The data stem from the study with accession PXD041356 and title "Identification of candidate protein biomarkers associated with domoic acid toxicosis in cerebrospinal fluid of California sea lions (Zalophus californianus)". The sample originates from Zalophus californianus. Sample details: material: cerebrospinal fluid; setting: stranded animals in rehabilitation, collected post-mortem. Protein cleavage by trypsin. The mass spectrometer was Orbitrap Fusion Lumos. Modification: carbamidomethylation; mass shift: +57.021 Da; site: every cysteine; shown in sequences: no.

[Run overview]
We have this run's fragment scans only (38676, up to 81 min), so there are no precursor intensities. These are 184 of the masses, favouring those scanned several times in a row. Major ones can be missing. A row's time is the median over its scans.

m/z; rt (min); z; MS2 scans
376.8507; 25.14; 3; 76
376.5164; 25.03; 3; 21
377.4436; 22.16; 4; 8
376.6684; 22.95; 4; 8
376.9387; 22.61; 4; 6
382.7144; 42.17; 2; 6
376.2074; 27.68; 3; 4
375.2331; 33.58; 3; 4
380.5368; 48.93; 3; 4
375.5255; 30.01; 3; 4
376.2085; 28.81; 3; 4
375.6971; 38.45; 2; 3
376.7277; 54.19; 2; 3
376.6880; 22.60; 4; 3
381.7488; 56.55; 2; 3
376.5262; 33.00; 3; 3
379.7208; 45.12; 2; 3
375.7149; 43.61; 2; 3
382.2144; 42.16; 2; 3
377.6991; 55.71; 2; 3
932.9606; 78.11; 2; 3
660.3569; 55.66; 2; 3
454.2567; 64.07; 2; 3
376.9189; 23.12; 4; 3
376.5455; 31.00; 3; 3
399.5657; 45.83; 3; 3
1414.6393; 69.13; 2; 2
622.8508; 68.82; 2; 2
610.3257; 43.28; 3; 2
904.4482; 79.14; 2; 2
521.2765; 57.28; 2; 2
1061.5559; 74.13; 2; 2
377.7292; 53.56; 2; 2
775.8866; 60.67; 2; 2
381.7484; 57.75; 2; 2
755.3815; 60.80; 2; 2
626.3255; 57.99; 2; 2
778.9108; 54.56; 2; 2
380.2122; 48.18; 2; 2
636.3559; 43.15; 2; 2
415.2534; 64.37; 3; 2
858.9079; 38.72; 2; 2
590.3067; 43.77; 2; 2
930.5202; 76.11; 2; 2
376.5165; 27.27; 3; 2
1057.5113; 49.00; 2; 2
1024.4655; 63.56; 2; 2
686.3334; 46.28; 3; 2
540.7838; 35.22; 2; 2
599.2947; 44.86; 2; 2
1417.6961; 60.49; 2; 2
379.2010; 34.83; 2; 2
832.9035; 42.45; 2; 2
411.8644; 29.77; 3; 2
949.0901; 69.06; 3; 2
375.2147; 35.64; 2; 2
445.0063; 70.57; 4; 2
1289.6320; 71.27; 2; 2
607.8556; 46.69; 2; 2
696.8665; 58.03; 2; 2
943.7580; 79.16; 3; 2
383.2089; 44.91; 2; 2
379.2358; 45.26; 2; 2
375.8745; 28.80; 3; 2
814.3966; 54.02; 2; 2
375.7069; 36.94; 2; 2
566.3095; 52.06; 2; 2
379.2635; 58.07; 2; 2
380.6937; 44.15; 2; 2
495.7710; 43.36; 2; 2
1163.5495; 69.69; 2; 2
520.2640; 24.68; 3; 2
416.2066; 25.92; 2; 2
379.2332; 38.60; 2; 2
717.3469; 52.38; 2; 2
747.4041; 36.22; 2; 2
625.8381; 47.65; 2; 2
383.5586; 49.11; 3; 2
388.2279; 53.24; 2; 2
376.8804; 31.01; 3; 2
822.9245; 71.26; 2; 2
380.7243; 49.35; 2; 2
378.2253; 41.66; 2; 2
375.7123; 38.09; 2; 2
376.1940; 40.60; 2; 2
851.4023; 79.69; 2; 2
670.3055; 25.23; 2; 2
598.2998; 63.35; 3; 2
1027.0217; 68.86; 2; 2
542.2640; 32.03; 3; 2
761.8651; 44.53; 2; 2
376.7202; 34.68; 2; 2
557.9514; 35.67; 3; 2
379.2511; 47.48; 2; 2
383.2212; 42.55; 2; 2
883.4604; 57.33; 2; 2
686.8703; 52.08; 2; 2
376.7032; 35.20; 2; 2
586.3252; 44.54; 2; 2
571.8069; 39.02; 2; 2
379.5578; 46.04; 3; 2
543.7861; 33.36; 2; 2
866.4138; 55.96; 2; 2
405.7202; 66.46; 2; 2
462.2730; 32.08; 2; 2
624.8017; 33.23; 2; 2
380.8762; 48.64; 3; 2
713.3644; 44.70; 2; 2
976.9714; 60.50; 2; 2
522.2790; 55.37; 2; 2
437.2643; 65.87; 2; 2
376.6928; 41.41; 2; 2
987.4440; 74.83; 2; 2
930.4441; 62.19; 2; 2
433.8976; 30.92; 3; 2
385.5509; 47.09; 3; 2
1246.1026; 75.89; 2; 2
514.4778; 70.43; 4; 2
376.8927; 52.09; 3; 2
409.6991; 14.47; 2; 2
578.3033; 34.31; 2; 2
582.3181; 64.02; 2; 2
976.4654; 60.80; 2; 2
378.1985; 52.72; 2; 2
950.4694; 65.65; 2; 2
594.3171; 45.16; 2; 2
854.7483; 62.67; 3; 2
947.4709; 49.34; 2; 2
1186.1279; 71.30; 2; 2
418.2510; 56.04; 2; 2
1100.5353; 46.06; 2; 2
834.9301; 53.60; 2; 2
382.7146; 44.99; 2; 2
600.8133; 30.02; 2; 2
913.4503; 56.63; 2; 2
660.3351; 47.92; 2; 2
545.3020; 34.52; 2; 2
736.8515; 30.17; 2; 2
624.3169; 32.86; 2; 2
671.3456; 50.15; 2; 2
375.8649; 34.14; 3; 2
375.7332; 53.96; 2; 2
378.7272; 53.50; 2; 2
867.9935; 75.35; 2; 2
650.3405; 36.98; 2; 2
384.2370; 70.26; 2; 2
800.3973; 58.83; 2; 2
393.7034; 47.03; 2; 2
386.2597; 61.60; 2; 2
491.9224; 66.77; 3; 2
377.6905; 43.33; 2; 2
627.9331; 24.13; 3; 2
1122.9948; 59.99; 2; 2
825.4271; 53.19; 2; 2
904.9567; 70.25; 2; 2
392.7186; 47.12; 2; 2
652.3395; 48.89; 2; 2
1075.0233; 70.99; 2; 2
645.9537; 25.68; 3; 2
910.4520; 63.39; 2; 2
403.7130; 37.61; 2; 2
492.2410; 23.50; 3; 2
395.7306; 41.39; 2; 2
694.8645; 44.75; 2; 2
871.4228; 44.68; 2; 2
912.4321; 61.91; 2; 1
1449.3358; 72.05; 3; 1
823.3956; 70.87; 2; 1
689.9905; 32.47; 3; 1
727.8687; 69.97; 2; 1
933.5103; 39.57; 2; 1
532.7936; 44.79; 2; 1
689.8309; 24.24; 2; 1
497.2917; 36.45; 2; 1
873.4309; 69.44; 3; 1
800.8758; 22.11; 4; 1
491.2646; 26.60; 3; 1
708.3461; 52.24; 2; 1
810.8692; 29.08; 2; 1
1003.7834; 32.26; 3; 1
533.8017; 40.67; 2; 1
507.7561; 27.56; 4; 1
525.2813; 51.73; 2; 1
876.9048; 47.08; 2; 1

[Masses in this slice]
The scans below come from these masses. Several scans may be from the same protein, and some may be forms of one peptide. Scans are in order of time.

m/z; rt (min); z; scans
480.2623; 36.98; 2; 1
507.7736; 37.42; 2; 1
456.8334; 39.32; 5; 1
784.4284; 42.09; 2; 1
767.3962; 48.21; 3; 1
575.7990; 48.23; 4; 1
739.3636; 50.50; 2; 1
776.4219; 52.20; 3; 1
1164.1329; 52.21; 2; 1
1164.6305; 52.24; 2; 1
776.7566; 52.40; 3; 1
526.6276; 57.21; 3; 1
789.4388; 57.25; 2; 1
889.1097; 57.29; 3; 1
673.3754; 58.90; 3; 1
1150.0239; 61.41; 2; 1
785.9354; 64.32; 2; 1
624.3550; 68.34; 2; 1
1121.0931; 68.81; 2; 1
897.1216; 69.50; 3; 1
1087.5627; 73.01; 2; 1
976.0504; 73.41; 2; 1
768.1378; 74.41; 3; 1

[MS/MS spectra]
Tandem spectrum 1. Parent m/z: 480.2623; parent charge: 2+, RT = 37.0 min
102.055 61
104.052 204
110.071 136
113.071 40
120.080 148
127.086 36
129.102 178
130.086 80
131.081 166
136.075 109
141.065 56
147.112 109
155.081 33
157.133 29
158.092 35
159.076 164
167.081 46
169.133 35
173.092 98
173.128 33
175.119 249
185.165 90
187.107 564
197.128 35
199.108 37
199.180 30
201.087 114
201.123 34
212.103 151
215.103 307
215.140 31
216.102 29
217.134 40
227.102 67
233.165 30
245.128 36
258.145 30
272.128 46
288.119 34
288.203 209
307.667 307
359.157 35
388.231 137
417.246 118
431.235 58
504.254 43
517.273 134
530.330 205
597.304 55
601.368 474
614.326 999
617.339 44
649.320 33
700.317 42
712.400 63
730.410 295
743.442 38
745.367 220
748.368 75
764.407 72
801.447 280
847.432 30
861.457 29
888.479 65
Best hit: ASAEALEIR [confident]
Protein: Microtubule-associated protein (MAP4, A0A6P9EYT9)
Peak annotations:
102.055 → imm(E)
131.081 → a2
141.065 → b2-H2O
158.092 → y1-NH3
159.076 → b2
175.119 → y1
212.103 → b3-H2O
288.119 → int(SAE)
288.203 → y2
359.157 → b4
417.246 → y3
530.330 → y4
601.368 → y5
712.400 → y6-H2O
730.410 → y6
801.447 → y7
888.479 → y8
Further peaks fit a co-eluting peptide: DVMPEVNR, charge 2, m/z 480.24; its peaks: b2 215.103, y3 388.231, y4 517.273, y5 614.326, y6 745.367

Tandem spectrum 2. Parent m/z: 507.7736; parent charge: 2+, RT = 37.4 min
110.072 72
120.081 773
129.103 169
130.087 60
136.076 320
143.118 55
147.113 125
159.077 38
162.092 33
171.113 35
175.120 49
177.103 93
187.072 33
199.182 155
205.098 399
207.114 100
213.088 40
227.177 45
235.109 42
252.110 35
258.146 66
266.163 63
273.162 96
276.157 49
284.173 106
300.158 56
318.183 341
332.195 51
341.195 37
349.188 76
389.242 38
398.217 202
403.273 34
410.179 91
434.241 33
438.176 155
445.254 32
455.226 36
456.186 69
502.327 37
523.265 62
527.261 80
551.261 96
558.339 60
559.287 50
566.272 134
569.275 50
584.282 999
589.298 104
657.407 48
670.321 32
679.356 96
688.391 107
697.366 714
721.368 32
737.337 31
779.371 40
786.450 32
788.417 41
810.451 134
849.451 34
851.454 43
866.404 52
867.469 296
Best hit: FGLLGEGGHK [confident]
Protein: Complement C4-B-like (LOC113927201, A0A6J2DQU4)
Peak annotations:
110.072 → imm(H)
120.081 → imm(F)
129.103 → y1-H2O
130.087 → y1-NH3
143.118 → int(GL-CO)
147.113 → y1
159.077 → int(GE-CO)
171.113 → int(GL)
177.103 → a2
187.072 → int(GE)
199.182 → int(LL-CO)
205.098 → b2
227.177 → int(LL)
252.110 → int(GGH)
266.163 → y2-H2O
284.173 → y2
300.158 → int(LGE)
318.183 → b3
341.195 → y3
349.188 → y7++
398.217 → y4
434.241 → y9++
527.261 → y5
566.272 → y6-H2O
584.282 → y6
679.356 → y7-H2O
697.366 → y7
810.451 → y8
867.469 → y9

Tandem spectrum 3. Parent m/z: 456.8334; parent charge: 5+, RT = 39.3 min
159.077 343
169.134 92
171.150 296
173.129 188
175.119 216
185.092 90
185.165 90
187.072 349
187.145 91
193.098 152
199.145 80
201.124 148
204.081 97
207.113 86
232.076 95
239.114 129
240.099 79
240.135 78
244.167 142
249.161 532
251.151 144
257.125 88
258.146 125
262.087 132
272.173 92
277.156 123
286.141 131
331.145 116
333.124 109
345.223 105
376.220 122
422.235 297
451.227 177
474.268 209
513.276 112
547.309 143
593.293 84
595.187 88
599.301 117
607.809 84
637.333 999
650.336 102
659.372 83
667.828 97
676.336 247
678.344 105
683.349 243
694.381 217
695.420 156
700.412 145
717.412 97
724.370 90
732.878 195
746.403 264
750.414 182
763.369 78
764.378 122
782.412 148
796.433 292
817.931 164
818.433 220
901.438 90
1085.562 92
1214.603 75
Best hit: no reliable match

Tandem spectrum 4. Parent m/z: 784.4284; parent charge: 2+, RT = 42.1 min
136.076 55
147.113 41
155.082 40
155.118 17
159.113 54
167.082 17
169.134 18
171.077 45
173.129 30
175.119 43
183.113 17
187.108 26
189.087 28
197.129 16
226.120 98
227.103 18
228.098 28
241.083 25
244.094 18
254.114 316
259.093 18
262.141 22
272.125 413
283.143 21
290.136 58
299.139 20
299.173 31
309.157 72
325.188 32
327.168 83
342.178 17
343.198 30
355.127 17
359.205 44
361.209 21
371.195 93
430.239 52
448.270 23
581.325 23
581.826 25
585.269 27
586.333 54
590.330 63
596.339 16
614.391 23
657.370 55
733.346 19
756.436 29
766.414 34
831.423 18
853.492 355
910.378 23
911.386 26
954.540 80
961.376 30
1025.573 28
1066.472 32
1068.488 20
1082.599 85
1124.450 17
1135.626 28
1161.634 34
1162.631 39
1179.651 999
Best hit: STTVPGATPVAGVAPSR [confident]
Protein: Microtubule-associated protein (MAP4, A0A6P9EYT9)
Peak annotations:
155.082 → int(PG)
169.134 → int(VP-CO)
171.077 → b2-H2O
175.119 → y1
189.087 → b2
197.129 → int(VP)
226.120 → int(PGA)
262.141 → a3
272.125 → b3-H2O
290.136 → b3
299.173 → int(AGVA)
325.188 → int(VPGA)
327.168 → int(PGAT)
342.178 → y3-NH3
359.205 → y3
371.195 → b4-H2O
430.239 → y4
581.325 → y13-H2O++
581.826 → y13-H2O++ iso1
586.333 → y6
590.330 → y13++
657.370 → y7
756.436 → y8
853.492 → y9
954.540 → y10
1025.573 → y11
1082.599 → y12
1161.634 → y13-H2O
1162.631 → y13-NH3
1179.651 → y13

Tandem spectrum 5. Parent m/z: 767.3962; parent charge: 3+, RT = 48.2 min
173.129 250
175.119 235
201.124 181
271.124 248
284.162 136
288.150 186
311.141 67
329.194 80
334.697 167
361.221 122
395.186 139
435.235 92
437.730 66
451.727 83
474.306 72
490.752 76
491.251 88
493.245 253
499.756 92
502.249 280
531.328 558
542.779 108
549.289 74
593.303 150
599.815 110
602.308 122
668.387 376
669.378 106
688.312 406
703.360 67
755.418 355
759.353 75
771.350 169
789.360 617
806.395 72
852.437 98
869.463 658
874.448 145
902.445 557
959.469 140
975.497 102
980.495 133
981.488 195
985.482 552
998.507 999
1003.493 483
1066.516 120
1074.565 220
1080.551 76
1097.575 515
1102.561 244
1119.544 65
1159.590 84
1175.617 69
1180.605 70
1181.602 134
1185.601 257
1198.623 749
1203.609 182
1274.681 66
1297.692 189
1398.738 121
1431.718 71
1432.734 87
Best hit: MRPSTDTLTVTVENSHGLSVR [confident]
Protein: Complement C4-B-like (LOC113927201, A0A6J2DQU4)
Peak annotations:
173.129 → int(TV-CO)
175.119 → y1
201.124 → int(TV)
271.124 → b2-NH3
288.150 → b2
334.697 → y6++
361.221 → y3
395.186 → b7++
435.235 → y8++
451.727 → b8++
474.306 → y4
490.752 → y9-H2O++
491.251 → y9-H2O++ iso1
493.245 → b9-H2O++
499.756 → y9++
502.249 → b9++
531.328 → y5
542.779 → b10-H2O++
549.289 → y10++
593.303 → b11-H2O++
599.815 → y11++
602.308 → b11++
668.387 → y6
688.312 → b6
755.418 → y7
771.350 → b7-H2O
789.360 → b7
852.437 → y8-NH3
869.463 → y8
874.448 → a8
902.445 → b8
975.497 → a9
980.495 → y9-H2O
981.488 → y9-NH3
985.482 → b9-H2O
998.507 → y9
1003.493 → b9
1074.565 → a10
1080.551 → y10-NH3
1097.575 → y10
1102.561 → b10
1175.617 → a11
1180.605 → y11-H2O
1181.602 → y11-NH3
1185.601 → b11-H2O
1198.623 → y11
1203.609 → b11
1297.692 → y12
1398.738 → y13
1431.718 → b13

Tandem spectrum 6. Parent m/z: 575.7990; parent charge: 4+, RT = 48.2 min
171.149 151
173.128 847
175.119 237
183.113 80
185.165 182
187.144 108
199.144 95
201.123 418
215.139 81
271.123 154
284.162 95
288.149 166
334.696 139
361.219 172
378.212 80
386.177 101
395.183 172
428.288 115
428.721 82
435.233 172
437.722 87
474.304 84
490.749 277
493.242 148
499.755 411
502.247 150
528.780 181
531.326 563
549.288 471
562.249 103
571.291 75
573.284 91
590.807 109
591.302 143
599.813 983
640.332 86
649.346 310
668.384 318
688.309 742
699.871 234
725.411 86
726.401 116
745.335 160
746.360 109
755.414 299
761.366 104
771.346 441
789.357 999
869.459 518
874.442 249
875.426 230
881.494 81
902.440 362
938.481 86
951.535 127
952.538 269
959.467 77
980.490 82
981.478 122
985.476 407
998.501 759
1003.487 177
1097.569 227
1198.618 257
Same neutral mass as scan 5, at another charge and at about the same time. The peaks in common include that scan's y8, y8++, y9, y9++, y10, y10++, y11 and y11++.
Best hit: MRPSTDTLTVTVENSHGLSVR [confident]
Protein: Complement C4-B-like (LOC113927201, A0A6J2DQU4)
Peak annotations:
173.128 → int(TV-CO)
175.119 → y1
183.113 → int(TV-H2O)
187.144 → int(TL-CO)
201.123 → int(TV)
215.139 → int(TL)
271.123 → b2-NH3
288.149 → b2
334.696 → y6++
361.219 → y3
378.212 → y7++
386.177 → b7-H2O++
395.183 → b7++
435.233 → y8++
474.304 → y4
490.749 → y9-H2O++
493.242 → b9-H2O++
499.755 → y9++
502.247 → b9++
531.326 → y5
549.288 → y10++
571.291 → parent-H2O++++
573.284 → b5
590.807 → y11-H2O++
591.302 → y11-NH3++
599.813 → y11++
649.346 → y12++
668.384 → y6
688.309 → b6
699.871 → y13++
755.414 → y7
761.366 → a7
771.346 → b7-H2O
789.357 → b7
869.459 → y8
874.442 → a8
902.440 → b8
980.490 → y9-H2O
981.478 → y9-NH3
985.476 → b9-H2O
998.501 → y9
1003.487 → b9
1097.569 → y10
1198.618 → y11

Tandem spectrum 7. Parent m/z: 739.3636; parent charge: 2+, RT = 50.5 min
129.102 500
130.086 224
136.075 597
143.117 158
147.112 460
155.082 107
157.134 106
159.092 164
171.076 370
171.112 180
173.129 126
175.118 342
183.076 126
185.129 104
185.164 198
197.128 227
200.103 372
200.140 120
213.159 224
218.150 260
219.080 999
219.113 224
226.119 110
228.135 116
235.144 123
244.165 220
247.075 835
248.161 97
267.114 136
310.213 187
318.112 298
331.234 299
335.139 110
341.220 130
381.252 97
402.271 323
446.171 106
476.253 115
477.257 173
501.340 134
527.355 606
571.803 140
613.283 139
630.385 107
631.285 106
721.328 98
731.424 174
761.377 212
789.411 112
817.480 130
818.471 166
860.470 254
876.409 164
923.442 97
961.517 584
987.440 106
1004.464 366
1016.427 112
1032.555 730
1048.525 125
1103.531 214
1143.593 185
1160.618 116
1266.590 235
Best hit: DMAQATETEVALAK [confident]
Protein: Microtubule-associated protein (MAP4, A0A6P9EYT9)
Peak annotations:
129.102 → y1-H2O
130.086 → y1-NH3
143.117 → int(VA-CO)
147.112 → y1
157.134 → int(AL-CO)
171.112 → int(VA)
185.129 → int(AL)
200.103 → int(AQ)
200.140 → y2-H2O
218.150 → y2
219.080 → a2
247.075 → b2
318.112 → b3
331.234 → y3
402.271 → y4
446.171 → b4
501.340 → y5
571.803 → y11-H2O++
630.385 → y6
731.424 → y7
860.470 → y8
961.517 → y9
1032.555 → y10
1143.593 → y11-NH3
1160.618 → y11
Further peaks fit a co-eluting peptide: VLYVQDSLEGEAR, charge 2, m/z 739.88; its peaks: y1 175.118, b2 213.159, y7 761.377, y8 876.409, y9 1004.464, y10 1103.531, y11 1266.590

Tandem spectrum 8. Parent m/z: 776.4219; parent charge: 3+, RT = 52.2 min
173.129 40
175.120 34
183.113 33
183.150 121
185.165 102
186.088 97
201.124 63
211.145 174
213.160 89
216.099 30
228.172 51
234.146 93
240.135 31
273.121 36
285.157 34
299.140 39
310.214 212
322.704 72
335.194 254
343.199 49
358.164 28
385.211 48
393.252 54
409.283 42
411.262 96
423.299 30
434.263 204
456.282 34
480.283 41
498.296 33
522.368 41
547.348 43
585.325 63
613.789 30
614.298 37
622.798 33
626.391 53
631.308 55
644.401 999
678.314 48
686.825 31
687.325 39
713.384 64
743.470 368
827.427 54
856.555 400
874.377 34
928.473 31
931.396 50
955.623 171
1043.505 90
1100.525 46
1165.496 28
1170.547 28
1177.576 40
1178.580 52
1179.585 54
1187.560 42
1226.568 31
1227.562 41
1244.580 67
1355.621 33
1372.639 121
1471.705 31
Best hit: VKDLEQNTDGSGQVIVPIVTSK [confident]
Protein: Complement C4-B-like (LOC113927201, A0A6J2DQU4)
Peak annotations:
173.129 → int(VT-CO)
183.113 → int(VT-H2O)
185.165 → int(VI-CO)
186.088 → int(GQ)
201.124 → int(VT)
211.145 → b2-NH3
213.160 → int(VI)
216.099 → int(NT)
228.172 → b2
234.146 → y2
273.121 → int(SGQ)
285.157 → int(GQV)
310.214 → int(IVP)
322.704 → y6++
335.194 → y3
343.199 → b3
358.164 → int(DLE)
409.283 → int(VIVP)
411.262 → int(PIVT)
423.299 → int(IVPI)
434.263 → y4
456.282 → b4
498.296 → int(PIVTS)
547.348 → y5
585.325 → b5
613.789 → b12-H2O++
622.798 → b12++
626.391 → y6-H2O
644.401 → y6
678.314 → b13-NH3++
686.825 → b13++
687.325 → b13++ iso1
713.384 → b6
743.470 → y7
827.427 → b7
856.555 → y8
928.473 → b8
955.623 → y9
1043.505 → b9
1100.525 → b10
1187.560 → b11
1226.568 → b12-H2O
1227.562 → b12-NH3
1244.580 → b12
1355.621 → b13-NH3
1372.639 → b13
1471.705 → b14

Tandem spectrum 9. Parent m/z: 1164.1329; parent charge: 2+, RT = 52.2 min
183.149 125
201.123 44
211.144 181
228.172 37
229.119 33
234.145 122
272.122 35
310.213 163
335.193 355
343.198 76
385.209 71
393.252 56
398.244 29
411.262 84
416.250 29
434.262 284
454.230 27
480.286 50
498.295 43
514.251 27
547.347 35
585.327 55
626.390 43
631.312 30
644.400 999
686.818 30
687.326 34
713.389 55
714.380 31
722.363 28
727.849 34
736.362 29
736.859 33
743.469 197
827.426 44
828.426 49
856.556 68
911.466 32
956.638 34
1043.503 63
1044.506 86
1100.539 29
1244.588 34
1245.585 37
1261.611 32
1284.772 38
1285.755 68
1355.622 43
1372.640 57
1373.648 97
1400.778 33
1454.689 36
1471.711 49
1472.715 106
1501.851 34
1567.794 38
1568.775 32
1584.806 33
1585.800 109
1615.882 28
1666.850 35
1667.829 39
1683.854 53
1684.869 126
The same neutral mass as scan 8, at another charge and at about the same time. Shared peaks include that scan's b14, y2, y3, y4, y5, y6, y7 and y8.
Best hit: VKDLEQNTDGSGQVIVPIVTSK [confident]
Protein: Complement C4-B-like (LOC113927201, A0A6J2DQU4)
Peak annotations:
201.123 → int(VT)
211.144 → b2-NH3
228.172 → b2
229.119 → int(DL)
234.145 → y2
310.213 → int(IVP)
335.193 → y3
343.198 → b3
398.244 → int(GQVI)
411.262 → int(PIVT)
416.250 → y4-H2O
434.262 → y4
498.295 → int(PIVTS)
547.347 → y5
585.327 → b5
626.390 → y6-H2O
644.400 → y6
686.818 → b13++
687.326 → b13++ iso1
713.389 → b6
727.849 → b14-NH3++
736.362 → b14++
736.859 → b14++ iso1
743.469 → y7
827.426 → b7
856.556 → y8
1043.503 → b9
1100.539 → b10
1244.588 → b12
1245.585 → b12 iso1
1284.772 → y13
1355.622 → b13-NH3
1372.640 → b13
1454.689 → b14-NH3
1471.711 → b14
1584.806 → b15
1666.850 → b16-NH3
1683.854 → b16

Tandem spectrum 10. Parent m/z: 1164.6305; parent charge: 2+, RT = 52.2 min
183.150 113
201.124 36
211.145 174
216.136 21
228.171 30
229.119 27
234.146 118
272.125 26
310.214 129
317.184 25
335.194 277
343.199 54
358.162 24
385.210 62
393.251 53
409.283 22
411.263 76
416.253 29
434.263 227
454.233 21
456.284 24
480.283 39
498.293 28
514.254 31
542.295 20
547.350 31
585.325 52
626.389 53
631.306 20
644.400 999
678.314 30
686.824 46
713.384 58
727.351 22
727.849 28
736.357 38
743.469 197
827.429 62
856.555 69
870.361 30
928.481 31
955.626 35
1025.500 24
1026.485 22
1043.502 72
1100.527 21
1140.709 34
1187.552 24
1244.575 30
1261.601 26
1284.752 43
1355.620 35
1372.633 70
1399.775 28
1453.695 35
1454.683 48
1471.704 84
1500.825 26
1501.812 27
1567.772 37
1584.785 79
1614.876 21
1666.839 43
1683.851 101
Best hit: VKDLEQNTDGSGQVIVPIVTSK at M+1 [confident]
Protein: Complement C4-B-like (LOC113927201, A0A6J2DQU4)
Peak annotations:
201.124 → int(VT)
211.145 → b2-NH3
216.136 → y2-H2O
228.171 → b2
229.119 → int(DL)
234.146 → y2
310.214 → int(IVP)
317.184 → y3-H2O
335.194 → y3
343.199 → b3
358.162 → int(DLE)
409.283 → int(VIVP)
411.263 → int(PIVT)
416.253 → y4-H2O
434.263 → y4
456.284 → b4
498.293 → int(PIVTS)
547.350 → y5
585.325 → b5
626.389 → y6-H2O
644.400 → y6
678.314 → b13-NH3++
686.824 → b13++
713.384 → b6
727.351 → b14-H2O++
727.849 → b14-NH3++
736.357 → b14++
743.469 → y7
827.429 → b7
856.555 → y8
928.481 → b8
955.626 → y9
1025.500 → b9-H2O
1026.485 → b9-NH3
1043.502 → b9
1100.527 → b10
1140.709 → y11
1187.552 → b11
1244.575 → b12
1284.752 → y13
1355.620 → b13-NH3
1372.633 → b13
1399.775 → y14
1453.695 → b14-H2O
1454.683 → b14-NH3
1471.704 → b14
1500.825 → y15
1567.772 → b15-NH3
1584.785 → b15
1614.876 → y16
1666.839 → b16-NH3
1683.851 → b16

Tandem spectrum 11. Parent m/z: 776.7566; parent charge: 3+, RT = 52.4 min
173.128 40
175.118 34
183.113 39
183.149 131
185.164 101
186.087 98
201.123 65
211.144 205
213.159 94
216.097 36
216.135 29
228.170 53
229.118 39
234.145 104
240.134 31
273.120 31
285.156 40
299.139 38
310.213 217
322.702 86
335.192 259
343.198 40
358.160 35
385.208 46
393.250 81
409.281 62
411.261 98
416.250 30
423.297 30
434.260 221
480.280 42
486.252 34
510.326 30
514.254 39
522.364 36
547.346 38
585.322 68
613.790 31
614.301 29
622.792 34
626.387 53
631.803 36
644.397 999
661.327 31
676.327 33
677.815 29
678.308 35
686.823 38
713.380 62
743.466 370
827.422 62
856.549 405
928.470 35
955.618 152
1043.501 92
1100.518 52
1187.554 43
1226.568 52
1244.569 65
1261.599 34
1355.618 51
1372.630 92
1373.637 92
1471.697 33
Best hit: VKDLEQNTDGSGQVIVPIVTSK at M+1 [confident]
Protein: Complement C4-B-like (LOC113927201, A0A6J2DQU4)
Peak annotations:
173.128 → int(VT-CO)
183.113 → int(VT-H2O)
185.164 → int(VI-CO)
186.087 → int(GQ)
201.123 → int(VT)
211.144 → b2-NH3
213.159 → int(VI)
216.097 → int(NT)
216.135 → y2-H2O
228.170 → b2
229.118 → int(DL)
234.145 → y2
273.120 → int(SGQ)
285.156 → int(GQV)
310.213 → int(IVP)
322.702 → y6++
335.192 → y3
343.198 → b3
358.160 → int(DLE)
409.281 → int(VIVP)
411.261 → int(PIVT)
416.250 → y4-H2O
423.297 → int(IVPI)
434.260 → y4
486.252 → int(KDLE)
547.346 → y5
585.322 → b5
613.790 → b12-H2O++
622.792 → b12++
626.387 → y6-H2O
644.397 → y6
677.815 → b13-H2O++
678.308 → b13-NH3++
686.823 → b13++
713.380 → b6
743.466 → y7
827.422 → b7
856.549 → y8
928.470 → b8
955.618 → y9
1043.501 → b9
1100.518 → b10
1187.554 → b11
1226.568 → b12-H2O
1244.569 → b12
1355.618 → b13-NH3
1372.630 → b13
1373.637 → b13 iso1
1471.697 → b14

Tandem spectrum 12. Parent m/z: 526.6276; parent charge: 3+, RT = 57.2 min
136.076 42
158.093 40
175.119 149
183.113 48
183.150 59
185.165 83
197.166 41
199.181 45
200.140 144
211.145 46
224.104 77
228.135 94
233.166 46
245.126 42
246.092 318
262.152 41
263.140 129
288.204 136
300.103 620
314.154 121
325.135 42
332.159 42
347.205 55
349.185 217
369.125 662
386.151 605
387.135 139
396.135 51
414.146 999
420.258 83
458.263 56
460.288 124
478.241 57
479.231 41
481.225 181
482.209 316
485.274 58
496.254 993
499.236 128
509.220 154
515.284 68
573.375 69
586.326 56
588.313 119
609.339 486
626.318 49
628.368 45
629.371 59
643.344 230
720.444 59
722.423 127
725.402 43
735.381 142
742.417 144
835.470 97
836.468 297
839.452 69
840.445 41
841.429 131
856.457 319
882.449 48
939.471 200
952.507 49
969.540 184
Best hit: KTDIQGVNLLFSSR [confident]
Protein: Complement C4-B-like (LOC113927201, A0A6J2DQU4)
Peak annotations:
158.093 → y1-NH3
175.119 → y1
245.126 → y2-NH3
262.152 → y2
332.159 → y3-NH3
349.185 → y3
458.263 → b4
478.241 → y4-H2O
479.231 → y4-NH3
485.274 → b9++
496.254 → y4
586.326 → b5
609.339 → y5
626.318 → b6-NH3
643.344 → b6
722.423 → y6
742.417 → b7
836.468 → y7
856.457 → b8
952.507 → b9-NH3
969.540 → b9
Further peaks fit a co-eluting peptide: IGFFQGDIR, charge 2, m/z 526.78; its peaks: y2 288.204, y5 588.313, y6 735.381, y7 882.449, y8 939.471

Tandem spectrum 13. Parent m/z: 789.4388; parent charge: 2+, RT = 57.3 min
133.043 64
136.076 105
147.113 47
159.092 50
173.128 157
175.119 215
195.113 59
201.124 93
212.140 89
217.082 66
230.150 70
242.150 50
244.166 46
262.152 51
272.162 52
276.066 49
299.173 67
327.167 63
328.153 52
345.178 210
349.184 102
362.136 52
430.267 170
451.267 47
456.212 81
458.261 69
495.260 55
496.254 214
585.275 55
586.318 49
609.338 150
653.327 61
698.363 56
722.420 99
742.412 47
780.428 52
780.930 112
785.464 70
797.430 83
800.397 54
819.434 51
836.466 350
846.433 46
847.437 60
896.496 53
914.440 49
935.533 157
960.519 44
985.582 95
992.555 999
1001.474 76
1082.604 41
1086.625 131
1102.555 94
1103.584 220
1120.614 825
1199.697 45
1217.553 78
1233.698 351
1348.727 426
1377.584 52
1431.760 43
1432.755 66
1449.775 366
The same neutral mass as scan 12, at another charge and at about the same time. Shared peaks include that scan's b7, y1, y2, y3, y4, y5, y6 and y7.
Best hit: KTDIQGVNLLFSSR [confident]
Protein: Complement C4-B-like (LOC113927201, A0A6J2DQU4)
Peak annotations:
175.119 → y1
212.140 → b2-H2O
217.082 → int(TD)
230.150 → b2
242.150 → int(IQ)
262.152 → y2
299.173 → int(IQG)
327.167 → b3-H2O
328.153 → b3-NH3
345.178 → b3
349.184 → y3
430.267 → a4
458.261 → b4
496.254 → y4
586.318 → b5
609.338 → y5
722.420 → y6
742.412 → b7
780.428 → parent-H2O++
780.930 → parent-NH3++
819.434 → y7-NH3
836.466 → y7
935.533 → y8
992.555 → y9
1103.584 → y10-NH3
1120.614 → y10
1233.698 → y11
1348.727 → y12
1431.760 → y13-H2O
1432.755 → y13-NH3
1449.775 → y13

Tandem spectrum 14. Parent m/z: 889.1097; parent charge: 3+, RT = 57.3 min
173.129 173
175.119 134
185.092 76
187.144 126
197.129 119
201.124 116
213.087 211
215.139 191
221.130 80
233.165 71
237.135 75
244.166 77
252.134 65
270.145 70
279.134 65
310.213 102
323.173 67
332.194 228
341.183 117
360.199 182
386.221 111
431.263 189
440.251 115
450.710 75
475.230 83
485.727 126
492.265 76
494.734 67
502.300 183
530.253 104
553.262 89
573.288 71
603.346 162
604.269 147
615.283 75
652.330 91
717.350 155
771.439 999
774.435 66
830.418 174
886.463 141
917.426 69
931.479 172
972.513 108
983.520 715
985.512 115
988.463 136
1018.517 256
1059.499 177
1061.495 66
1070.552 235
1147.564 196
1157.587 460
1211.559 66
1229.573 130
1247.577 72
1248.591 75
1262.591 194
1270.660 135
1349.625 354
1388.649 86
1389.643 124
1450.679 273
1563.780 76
Best hit: SLKDEEQSAASTFISSPDPATAVGQK at M+1 [confident]
Protein: Microtubule-associated protein (MAP4, A0A6P9EYT9)
Peak annotations:
173.129 → a2
185.092 → int(SP)
201.124 → b2
213.087 → int(PD)
252.134 → int(PAT-H2O)
270.145 → int(PAT)
332.194 → y3
341.183 → int(PATA)
386.221 → y8++
431.263 → y4
440.251 → int(PATAV)
485.727 → b9-H2O++
492.265 → y10++
494.734 → b9++
502.300 → y5
530.253 → b10++
553.262 → int(PDPATA)
573.288 → b5
603.346 → y6
615.283 → b12-H2O++
771.439 → y8
830.418 → y17-NH3++
886.463 → y9
917.426 → b8
983.520 → y10
988.463 → b9
1059.499 → b10
1070.552 → y11
1157.587 → y12
1229.573 → b12-H2O
1247.577 → b12
1248.591 → b12 iso1
1270.660 → y13

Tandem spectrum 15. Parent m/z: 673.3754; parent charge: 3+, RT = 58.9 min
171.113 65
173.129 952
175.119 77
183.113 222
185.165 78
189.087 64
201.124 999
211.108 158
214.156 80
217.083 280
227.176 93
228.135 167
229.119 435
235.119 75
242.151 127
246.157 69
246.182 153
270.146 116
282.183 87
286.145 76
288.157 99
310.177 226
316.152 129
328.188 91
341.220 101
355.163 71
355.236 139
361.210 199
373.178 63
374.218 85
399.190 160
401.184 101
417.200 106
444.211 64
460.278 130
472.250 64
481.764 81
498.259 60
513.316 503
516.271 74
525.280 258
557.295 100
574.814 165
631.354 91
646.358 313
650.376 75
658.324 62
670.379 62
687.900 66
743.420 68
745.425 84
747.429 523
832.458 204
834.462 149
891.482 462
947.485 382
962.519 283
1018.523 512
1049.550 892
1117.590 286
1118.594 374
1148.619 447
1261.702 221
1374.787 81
Best hit: SISEVQLLVSAGSPHPAVAR [confident]
Protein: Complement C4-B-like (LOC113927201, A0A6J2DQU4)
Peak annotations:
171.113 → int(AV)
173.129 → a2
175.119 → y1
183.113 → b2-H2O
189.087 → int(SE-CO)
201.124 → b2
214.156 → int(QL-CO)
217.083 → int(SE)
227.176 → int(LL)
228.135 → int(VQ)
235.119 → int(PH)
242.151 → int(QL)
246.157 → y2
270.146 → b3-H2O
288.157 → b3
316.152 → int(SEV)
341.220 → int(VQL)
355.236 → int(QLL)
374.218 → y7++
399.190 → b4-H2O
417.200 → b4
444.211 → int(SEVQ)
481.764 → y10++
498.259 → b5-H2O
513.316 → y5
516.271 → b5
525.280 → y11++
574.814 → y12++
631.354 → y13++
650.376 → y6
687.900 → y14++
743.420 → y15-NH3++
747.429 → y7
834.462 → y8
891.482 → y9
962.519 → y10
1049.550 → y11
1148.619 → y12
1261.702 → y13
1374.787 → y14
Further peaks fit a co-eluting peptide: EVVADSVWVDVK, charge 2, m/z 673.36; its peaks: b2 229.119, y2 246.182, b3 328.188, y3 361.210, y4 460.278, y5 646.358, y6 745.425, y7 832.458, y8 947.485, y9 1018.523, y10 1117.590

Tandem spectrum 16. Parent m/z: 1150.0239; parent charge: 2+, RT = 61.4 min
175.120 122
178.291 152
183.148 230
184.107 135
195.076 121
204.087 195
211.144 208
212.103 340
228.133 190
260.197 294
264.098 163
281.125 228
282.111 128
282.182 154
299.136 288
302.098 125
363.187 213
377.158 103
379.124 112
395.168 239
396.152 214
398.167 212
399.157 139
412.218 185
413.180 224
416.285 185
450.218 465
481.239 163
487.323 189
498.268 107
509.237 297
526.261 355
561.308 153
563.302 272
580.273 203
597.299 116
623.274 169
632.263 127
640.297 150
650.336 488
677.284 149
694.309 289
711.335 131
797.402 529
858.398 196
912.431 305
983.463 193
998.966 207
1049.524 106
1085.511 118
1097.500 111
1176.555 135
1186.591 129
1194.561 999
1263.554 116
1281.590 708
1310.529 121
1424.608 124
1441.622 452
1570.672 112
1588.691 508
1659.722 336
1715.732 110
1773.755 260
Best hit: NPSNLNAFCSPNADFSLSSEK [confident]
Protein: Complement C4-B-like (LOC113927201, A0A6J2DQU4)
Peak annotations:
184.107 → a2
195.076 → b2-NH3
212.103 → b2
228.133 → int(NL)
281.125 → b3-H2O
282.111 → b3-NH3
299.136 → b3
363.187 → y3
395.168 → b4-H2O
396.152 → b4-NH3
398.167 → int(PNAD)
412.218 → int(PSNL)
413.180 → b4
450.218 → y4
498.268 → a5
509.237 → b5-NH3
526.261 → b5
563.302 → y5
597.299 → int(PSNLNA)
623.274 → b6-NH3
632.263 → int(PNADFS)
640.297 → b6
650.336 → y6
694.309 → b7-NH3
711.335 → b7
797.402 → y7
858.398 → b8
912.431 → y8
983.463 → y9
1097.500 → y10
1176.555 → y11-H2O
1194.561 → y11
1281.590 → y12
1424.608 → y13-NH3
1441.622 → y13
1570.672 → y14-H2O
1588.691 → y14
1659.722 → y15
1773.755 → y16

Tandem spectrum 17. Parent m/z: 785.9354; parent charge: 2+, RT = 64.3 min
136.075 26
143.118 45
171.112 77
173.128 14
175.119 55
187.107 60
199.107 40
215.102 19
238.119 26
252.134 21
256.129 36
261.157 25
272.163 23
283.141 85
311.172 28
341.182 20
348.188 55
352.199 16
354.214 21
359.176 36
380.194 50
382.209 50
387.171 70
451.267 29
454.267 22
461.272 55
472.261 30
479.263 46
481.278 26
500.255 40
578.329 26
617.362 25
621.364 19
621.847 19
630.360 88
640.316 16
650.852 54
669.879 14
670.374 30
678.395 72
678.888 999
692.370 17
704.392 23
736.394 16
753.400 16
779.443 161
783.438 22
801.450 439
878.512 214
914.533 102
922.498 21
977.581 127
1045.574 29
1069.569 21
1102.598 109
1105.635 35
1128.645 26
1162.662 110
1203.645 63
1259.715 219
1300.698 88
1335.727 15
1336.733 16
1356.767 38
Best hit: DVPPGQVVTGSVFLR [confident]
Protein: Complement C4-B-like (LOC113927201, A0A6J2DQU4)
Peak annotations:
175.119 → y1
187.107 → a2
215.102 → b2
252.134 → int(PPG)
283.141 → int(PGQ)
380.194 → int(PPGQ)
382.209 → int(PGQV)
479.263 → int(PPGQV)
481.278 → int(PGQVV)
578.329 → int(PPGQVV)
621.847 → y12-NH3++
630.360 → y12++
669.879 → y13-H2O++
670.374 → y13-NH3++
678.395 → y6
678.888 → y13++
779.443 → y7
878.512 → y8
977.581 → y9
1105.635 → y10
1162.662 → y11
1259.715 → y12
1356.767 → y13
Further peaks fit a co-eluting peptide: GLTPTGMLPSGVLSGGK, charge 2, m/z 786.43; its peaks: b2 171.112, y3 261.157, b3 272.163, y4 348.188, y5 461.272, y7 617.362, y8 704.392, y9 801.450, y10 914.533, y11 1045.574, y12 1102.598, y13 1203.645, y14 1300.698

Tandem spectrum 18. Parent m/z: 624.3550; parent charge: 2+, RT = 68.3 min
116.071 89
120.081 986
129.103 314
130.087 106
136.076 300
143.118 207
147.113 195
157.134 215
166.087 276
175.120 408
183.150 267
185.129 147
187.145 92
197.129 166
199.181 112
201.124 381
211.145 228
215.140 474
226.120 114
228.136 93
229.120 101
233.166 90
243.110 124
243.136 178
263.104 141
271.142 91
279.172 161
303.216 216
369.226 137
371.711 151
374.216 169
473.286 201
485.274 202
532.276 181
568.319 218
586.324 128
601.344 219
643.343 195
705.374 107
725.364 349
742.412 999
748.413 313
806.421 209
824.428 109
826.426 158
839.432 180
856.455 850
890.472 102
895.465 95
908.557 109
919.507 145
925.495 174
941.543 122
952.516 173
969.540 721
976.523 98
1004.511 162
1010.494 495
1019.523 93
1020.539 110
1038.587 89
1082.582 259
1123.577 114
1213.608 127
Compared with scan 12, this peptide measures about 330.17 Da lighter. The peaks in common include that scan's b5, b6, b7, b8, b9 and b9++. Shifted by that mass: scan 12's y4 to 166.087 (y1 here), y5 to 279.172 (y2 here).
Best hit: KTDIQGVNLLF [confident]
Protein: Complement C4-B-like (LOC113927201, A0A6J2DQU4)
Peak annotations:
120.081 → imm(F)
166.087 → y1
271.142 → int(GVN)
279.172 → y2
371.711 → b7++
485.274 → b9++
586.324 → b5
643.343 → b6
742.412 → b7
839.432 → b8-NH3
856.455 → b8
941.543 → a9
952.516 → b9-NH3
969.540 → b9

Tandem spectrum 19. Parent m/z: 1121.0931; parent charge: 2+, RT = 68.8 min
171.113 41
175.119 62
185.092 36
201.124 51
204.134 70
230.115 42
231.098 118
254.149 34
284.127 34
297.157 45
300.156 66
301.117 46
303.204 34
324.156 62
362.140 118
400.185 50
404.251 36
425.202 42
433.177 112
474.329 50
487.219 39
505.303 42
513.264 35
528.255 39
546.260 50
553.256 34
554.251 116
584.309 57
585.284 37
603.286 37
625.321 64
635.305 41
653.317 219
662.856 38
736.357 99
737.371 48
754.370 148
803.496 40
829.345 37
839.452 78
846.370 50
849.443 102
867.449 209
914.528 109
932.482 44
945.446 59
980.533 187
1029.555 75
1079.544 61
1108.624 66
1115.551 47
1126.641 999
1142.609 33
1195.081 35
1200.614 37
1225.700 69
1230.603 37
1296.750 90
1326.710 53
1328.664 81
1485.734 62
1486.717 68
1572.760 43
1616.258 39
Best hit: TEMALGENVAVPPETEVTLIK [confident]
Protein: Microtubule-associated protein (MAP4, A0A6P9EYT9)
Peak annotations:
171.113 → int(LG)
201.124 → int(VT)
231.098 → b2
301.117 → int(GEN)
324.156 → int(PPE)
362.140 → b3
400.185 → int(GENV)
425.202 → int(PPET)
433.177 → b4
474.329 → y4
528.255 → b5-H2O
546.260 → b5
554.251 → int(PPETE)
603.286 → b6
653.317 → int(PPETEV)
803.496 → y7
829.345 → b8-NH3
839.452 → y16-H2O++
846.370 → b8
914.528 → y8-H2O
945.446 → b9
1108.624 → y10-H2O
1115.551 → b11
1126.641 → y10
1225.700 → y11
1296.750 → y12
Further peaks fit a co-eluting peptide: ADLPTLGFTHFQPAQLTTVGK, charge 2, m/z 1121.60; its peaks: y2 204.134, b3 300.156, y3 303.204, y4 404.251, y5 505.303, b11 1200.614, b12 1328.664

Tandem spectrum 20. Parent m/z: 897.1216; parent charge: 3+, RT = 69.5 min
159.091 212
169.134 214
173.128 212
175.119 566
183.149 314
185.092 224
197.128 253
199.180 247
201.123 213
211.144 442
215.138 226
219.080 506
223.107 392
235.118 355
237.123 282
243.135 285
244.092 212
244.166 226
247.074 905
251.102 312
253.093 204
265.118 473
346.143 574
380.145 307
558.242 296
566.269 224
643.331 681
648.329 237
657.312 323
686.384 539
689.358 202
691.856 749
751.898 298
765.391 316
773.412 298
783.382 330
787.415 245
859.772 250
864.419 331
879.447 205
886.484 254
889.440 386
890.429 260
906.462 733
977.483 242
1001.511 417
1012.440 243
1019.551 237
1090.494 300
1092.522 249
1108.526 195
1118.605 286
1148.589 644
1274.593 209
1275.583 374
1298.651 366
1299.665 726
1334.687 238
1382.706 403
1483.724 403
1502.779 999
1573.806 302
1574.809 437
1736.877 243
Best hit: DMVLPTETEVAPATDVLPFKETER at M+1 [probable]
Protein: Microtubule-associated protein (MAP4, A0A6P9EYT9)
Peak annotations:
175.119 → y1
219.080 → a2
247.074 → b2
346.143 → b3
558.242 → int(PTETE)
657.312 → int(PTETEV)
751.898 → y13++
787.415 → y14++
889.440 → y7-NH3
906.462 → y7
1019.551 → y8
1118.605 → y9
1334.687 → y11
1502.779 → y13
1573.806 → y14
1574.809 → y14 iso1

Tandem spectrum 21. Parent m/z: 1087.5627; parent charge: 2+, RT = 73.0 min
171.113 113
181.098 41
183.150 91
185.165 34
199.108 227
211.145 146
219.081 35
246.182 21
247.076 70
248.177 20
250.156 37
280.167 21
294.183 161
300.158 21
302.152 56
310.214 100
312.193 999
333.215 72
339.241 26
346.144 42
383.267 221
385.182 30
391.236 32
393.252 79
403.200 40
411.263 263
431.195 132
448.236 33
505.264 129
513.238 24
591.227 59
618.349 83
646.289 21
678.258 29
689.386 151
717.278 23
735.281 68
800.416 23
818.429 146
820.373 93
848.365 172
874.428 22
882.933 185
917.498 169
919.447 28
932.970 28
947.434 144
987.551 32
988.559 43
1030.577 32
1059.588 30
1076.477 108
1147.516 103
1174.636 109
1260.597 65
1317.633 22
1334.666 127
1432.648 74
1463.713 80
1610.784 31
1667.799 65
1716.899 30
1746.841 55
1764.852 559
Best hit: unassigned

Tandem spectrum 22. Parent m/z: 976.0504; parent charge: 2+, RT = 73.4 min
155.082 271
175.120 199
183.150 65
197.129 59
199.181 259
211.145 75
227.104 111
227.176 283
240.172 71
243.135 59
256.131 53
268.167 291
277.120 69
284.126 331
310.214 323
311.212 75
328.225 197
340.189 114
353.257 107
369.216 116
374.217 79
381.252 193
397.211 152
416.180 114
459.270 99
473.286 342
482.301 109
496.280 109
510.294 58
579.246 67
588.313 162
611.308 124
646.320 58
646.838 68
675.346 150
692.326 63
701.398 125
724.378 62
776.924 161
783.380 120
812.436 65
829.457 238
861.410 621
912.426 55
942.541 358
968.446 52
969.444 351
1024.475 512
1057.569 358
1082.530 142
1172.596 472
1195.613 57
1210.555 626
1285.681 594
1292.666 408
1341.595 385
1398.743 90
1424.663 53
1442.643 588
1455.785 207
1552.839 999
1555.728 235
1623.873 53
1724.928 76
Best hit: ILTAPGILDDIQLDVQAR [confident]
Protein: Complement C4-B-like (LOC113927201, A0A6J2DQU4)
Peak annotations:
155.082 → int(PG)
175.120 → y1
199.181 → a2
227.176 → b2
268.167 → int(PGI)
310.214 → b3-H2O
328.225 → b3
374.217 → y3
381.252 → b4-H2O
473.286 → y4
496.280 → int(PGILD)
588.313 → y5
611.308 → int(PGILDD)
701.398 → y6
776.924 → y14++
812.436 → y15++
829.457 → y7
942.541 → y8
1057.569 → y9
1172.596 → y10
1285.681 → y11
1455.785 → y13
1552.839 → y14
1623.873 → y15
1724.928 → y16

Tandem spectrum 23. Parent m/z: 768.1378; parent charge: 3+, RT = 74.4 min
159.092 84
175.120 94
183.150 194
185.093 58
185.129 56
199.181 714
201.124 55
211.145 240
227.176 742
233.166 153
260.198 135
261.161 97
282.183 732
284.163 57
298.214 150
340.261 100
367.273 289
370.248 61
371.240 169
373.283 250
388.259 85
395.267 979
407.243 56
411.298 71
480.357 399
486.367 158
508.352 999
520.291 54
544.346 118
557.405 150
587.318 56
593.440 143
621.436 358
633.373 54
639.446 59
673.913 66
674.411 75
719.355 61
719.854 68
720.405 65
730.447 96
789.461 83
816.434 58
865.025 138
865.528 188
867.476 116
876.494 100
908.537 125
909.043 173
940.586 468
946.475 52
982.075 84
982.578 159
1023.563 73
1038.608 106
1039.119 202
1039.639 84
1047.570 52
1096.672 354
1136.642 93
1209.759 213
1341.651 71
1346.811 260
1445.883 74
Best hit: LLLFSPSVVHLGVPLSVGVQLK [confident]
Protein: Complement C4-B-like (LOC113927201, A0A6J2DQU4)
Peak annotations:
199.181 → a2
227.176 → b2
260.198 → y2
284.163 → int(PSV)
340.261 → b3
370.248 → y3-H2O
388.259 → y3
407.243 → int(VHLG)
520.291 → int(PSVVH)
544.346 → y5
633.373 → int(PSVVHL)
673.913 → y13++
674.411 → y13++ iso1
730.447 → y7
865.025 → y17++
865.528 → y17++ iso1
908.537 → b18++
909.043 → b18++ iso1
940.586 → y9
982.075 → y19++
982.578 → y19++ iso1
1038.608 → y20++
1039.639 → y10
1096.672 → y11
1209.759 → y12
1346.811 → y13
1445.883 → y14

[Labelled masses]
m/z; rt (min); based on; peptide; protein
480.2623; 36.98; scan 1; ASAEALEIR; MAP4
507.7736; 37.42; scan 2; FGLLGEGGHK; Complement C4-B-like (A0A6J2DQU4)
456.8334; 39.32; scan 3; unknown; -
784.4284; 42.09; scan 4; STTVPGATPVAGVAPSR; MAP4
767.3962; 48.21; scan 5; MRPSTDTLTVTVENSHGLSVR; Complement C4-B-like (A0A6J2DQU4)
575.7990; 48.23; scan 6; MRPSTDTLTVTVENSHGLSVR; Complement C4-B-like (A0A6J2DQU4)
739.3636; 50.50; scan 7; DMAQATETEVALAK; MAP4
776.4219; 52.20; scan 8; VKDLEQNTDGSGQVIVPIVTSK; Complement C4-B-like (A0A6J2DQU4)
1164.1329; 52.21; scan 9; VKDLEQNTDGSGQVIVPIVTSK; Complement C4-B-like (A0A6J2DQU4)
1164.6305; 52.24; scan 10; VKDLEQNTDGSGQVIVPIVTSK at M+1; Complement C4-B-like (A0A6J2DQU4)
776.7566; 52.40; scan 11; VKDLEQNTDGSGQVIVPIVTSK at M+1; Complement C4-B-like (A0A6J2DQU4)
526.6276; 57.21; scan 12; KTDIQGVNLLFSSR; Complement C4-B-like (A0A6J2DQU4)
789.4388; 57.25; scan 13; KTDIQGVNLLFSSR; Complement C4-B-like (A0A6J2DQU4)
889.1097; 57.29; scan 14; SLKDEEQSAASTFISSPDPATAVGQK at M+1; MAP4
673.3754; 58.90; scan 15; SISEVQLLVSAGSPHPAVAR; Complement C4-B-like (A0A6J2DQU4)
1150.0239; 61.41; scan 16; NPSNLNAFCSPNADFSLSSEK; Complement C4-B-like (A0A6J2DQU4)
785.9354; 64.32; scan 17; DVPPGQVVTGSVFLR; Complement C4-B-like (A0A6J2DQU4)
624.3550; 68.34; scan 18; KTDIQGVNLLF; Complement C4-B-like (A0A6J2DQU4)
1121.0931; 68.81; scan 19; TEMALGENVAVPPETEVTLIK; MAP4
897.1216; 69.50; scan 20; DMVLPTETEVAPATDVLPFKETER at M+1; MAP4
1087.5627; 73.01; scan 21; unknown; -
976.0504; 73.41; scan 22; ILTAPGILDDIQLDVQAR; Complement C4-B-like (A0A6J2DQU4)
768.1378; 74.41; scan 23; LLLFSPSVVHLGVPLSVGVQLK; Complement C4-B-like (A0A6J2DQU4)

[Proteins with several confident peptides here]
- Scans 1, 4, 7, 14, 19 and 20: 6 peptides of Microtubule-associated protein (MAP4, A0A6P9EYT9). These scans cover residues 235-243, 264-277, 334-357, 501-521, 590-615 and 1968-1984 of its 2248 residues.
- Scans 2, 5, 6, 8, 9, 10, 11, 12, 13, 15, 16, 17, 18, 22 and 23: 10 peptides of Complement C4-B-like (LOC113927201, A0A6J2DQU4). These scans cover residues 23-80, 124-137, 167-187, 251-268, 283-292 and 416-457 of its 1742 residues.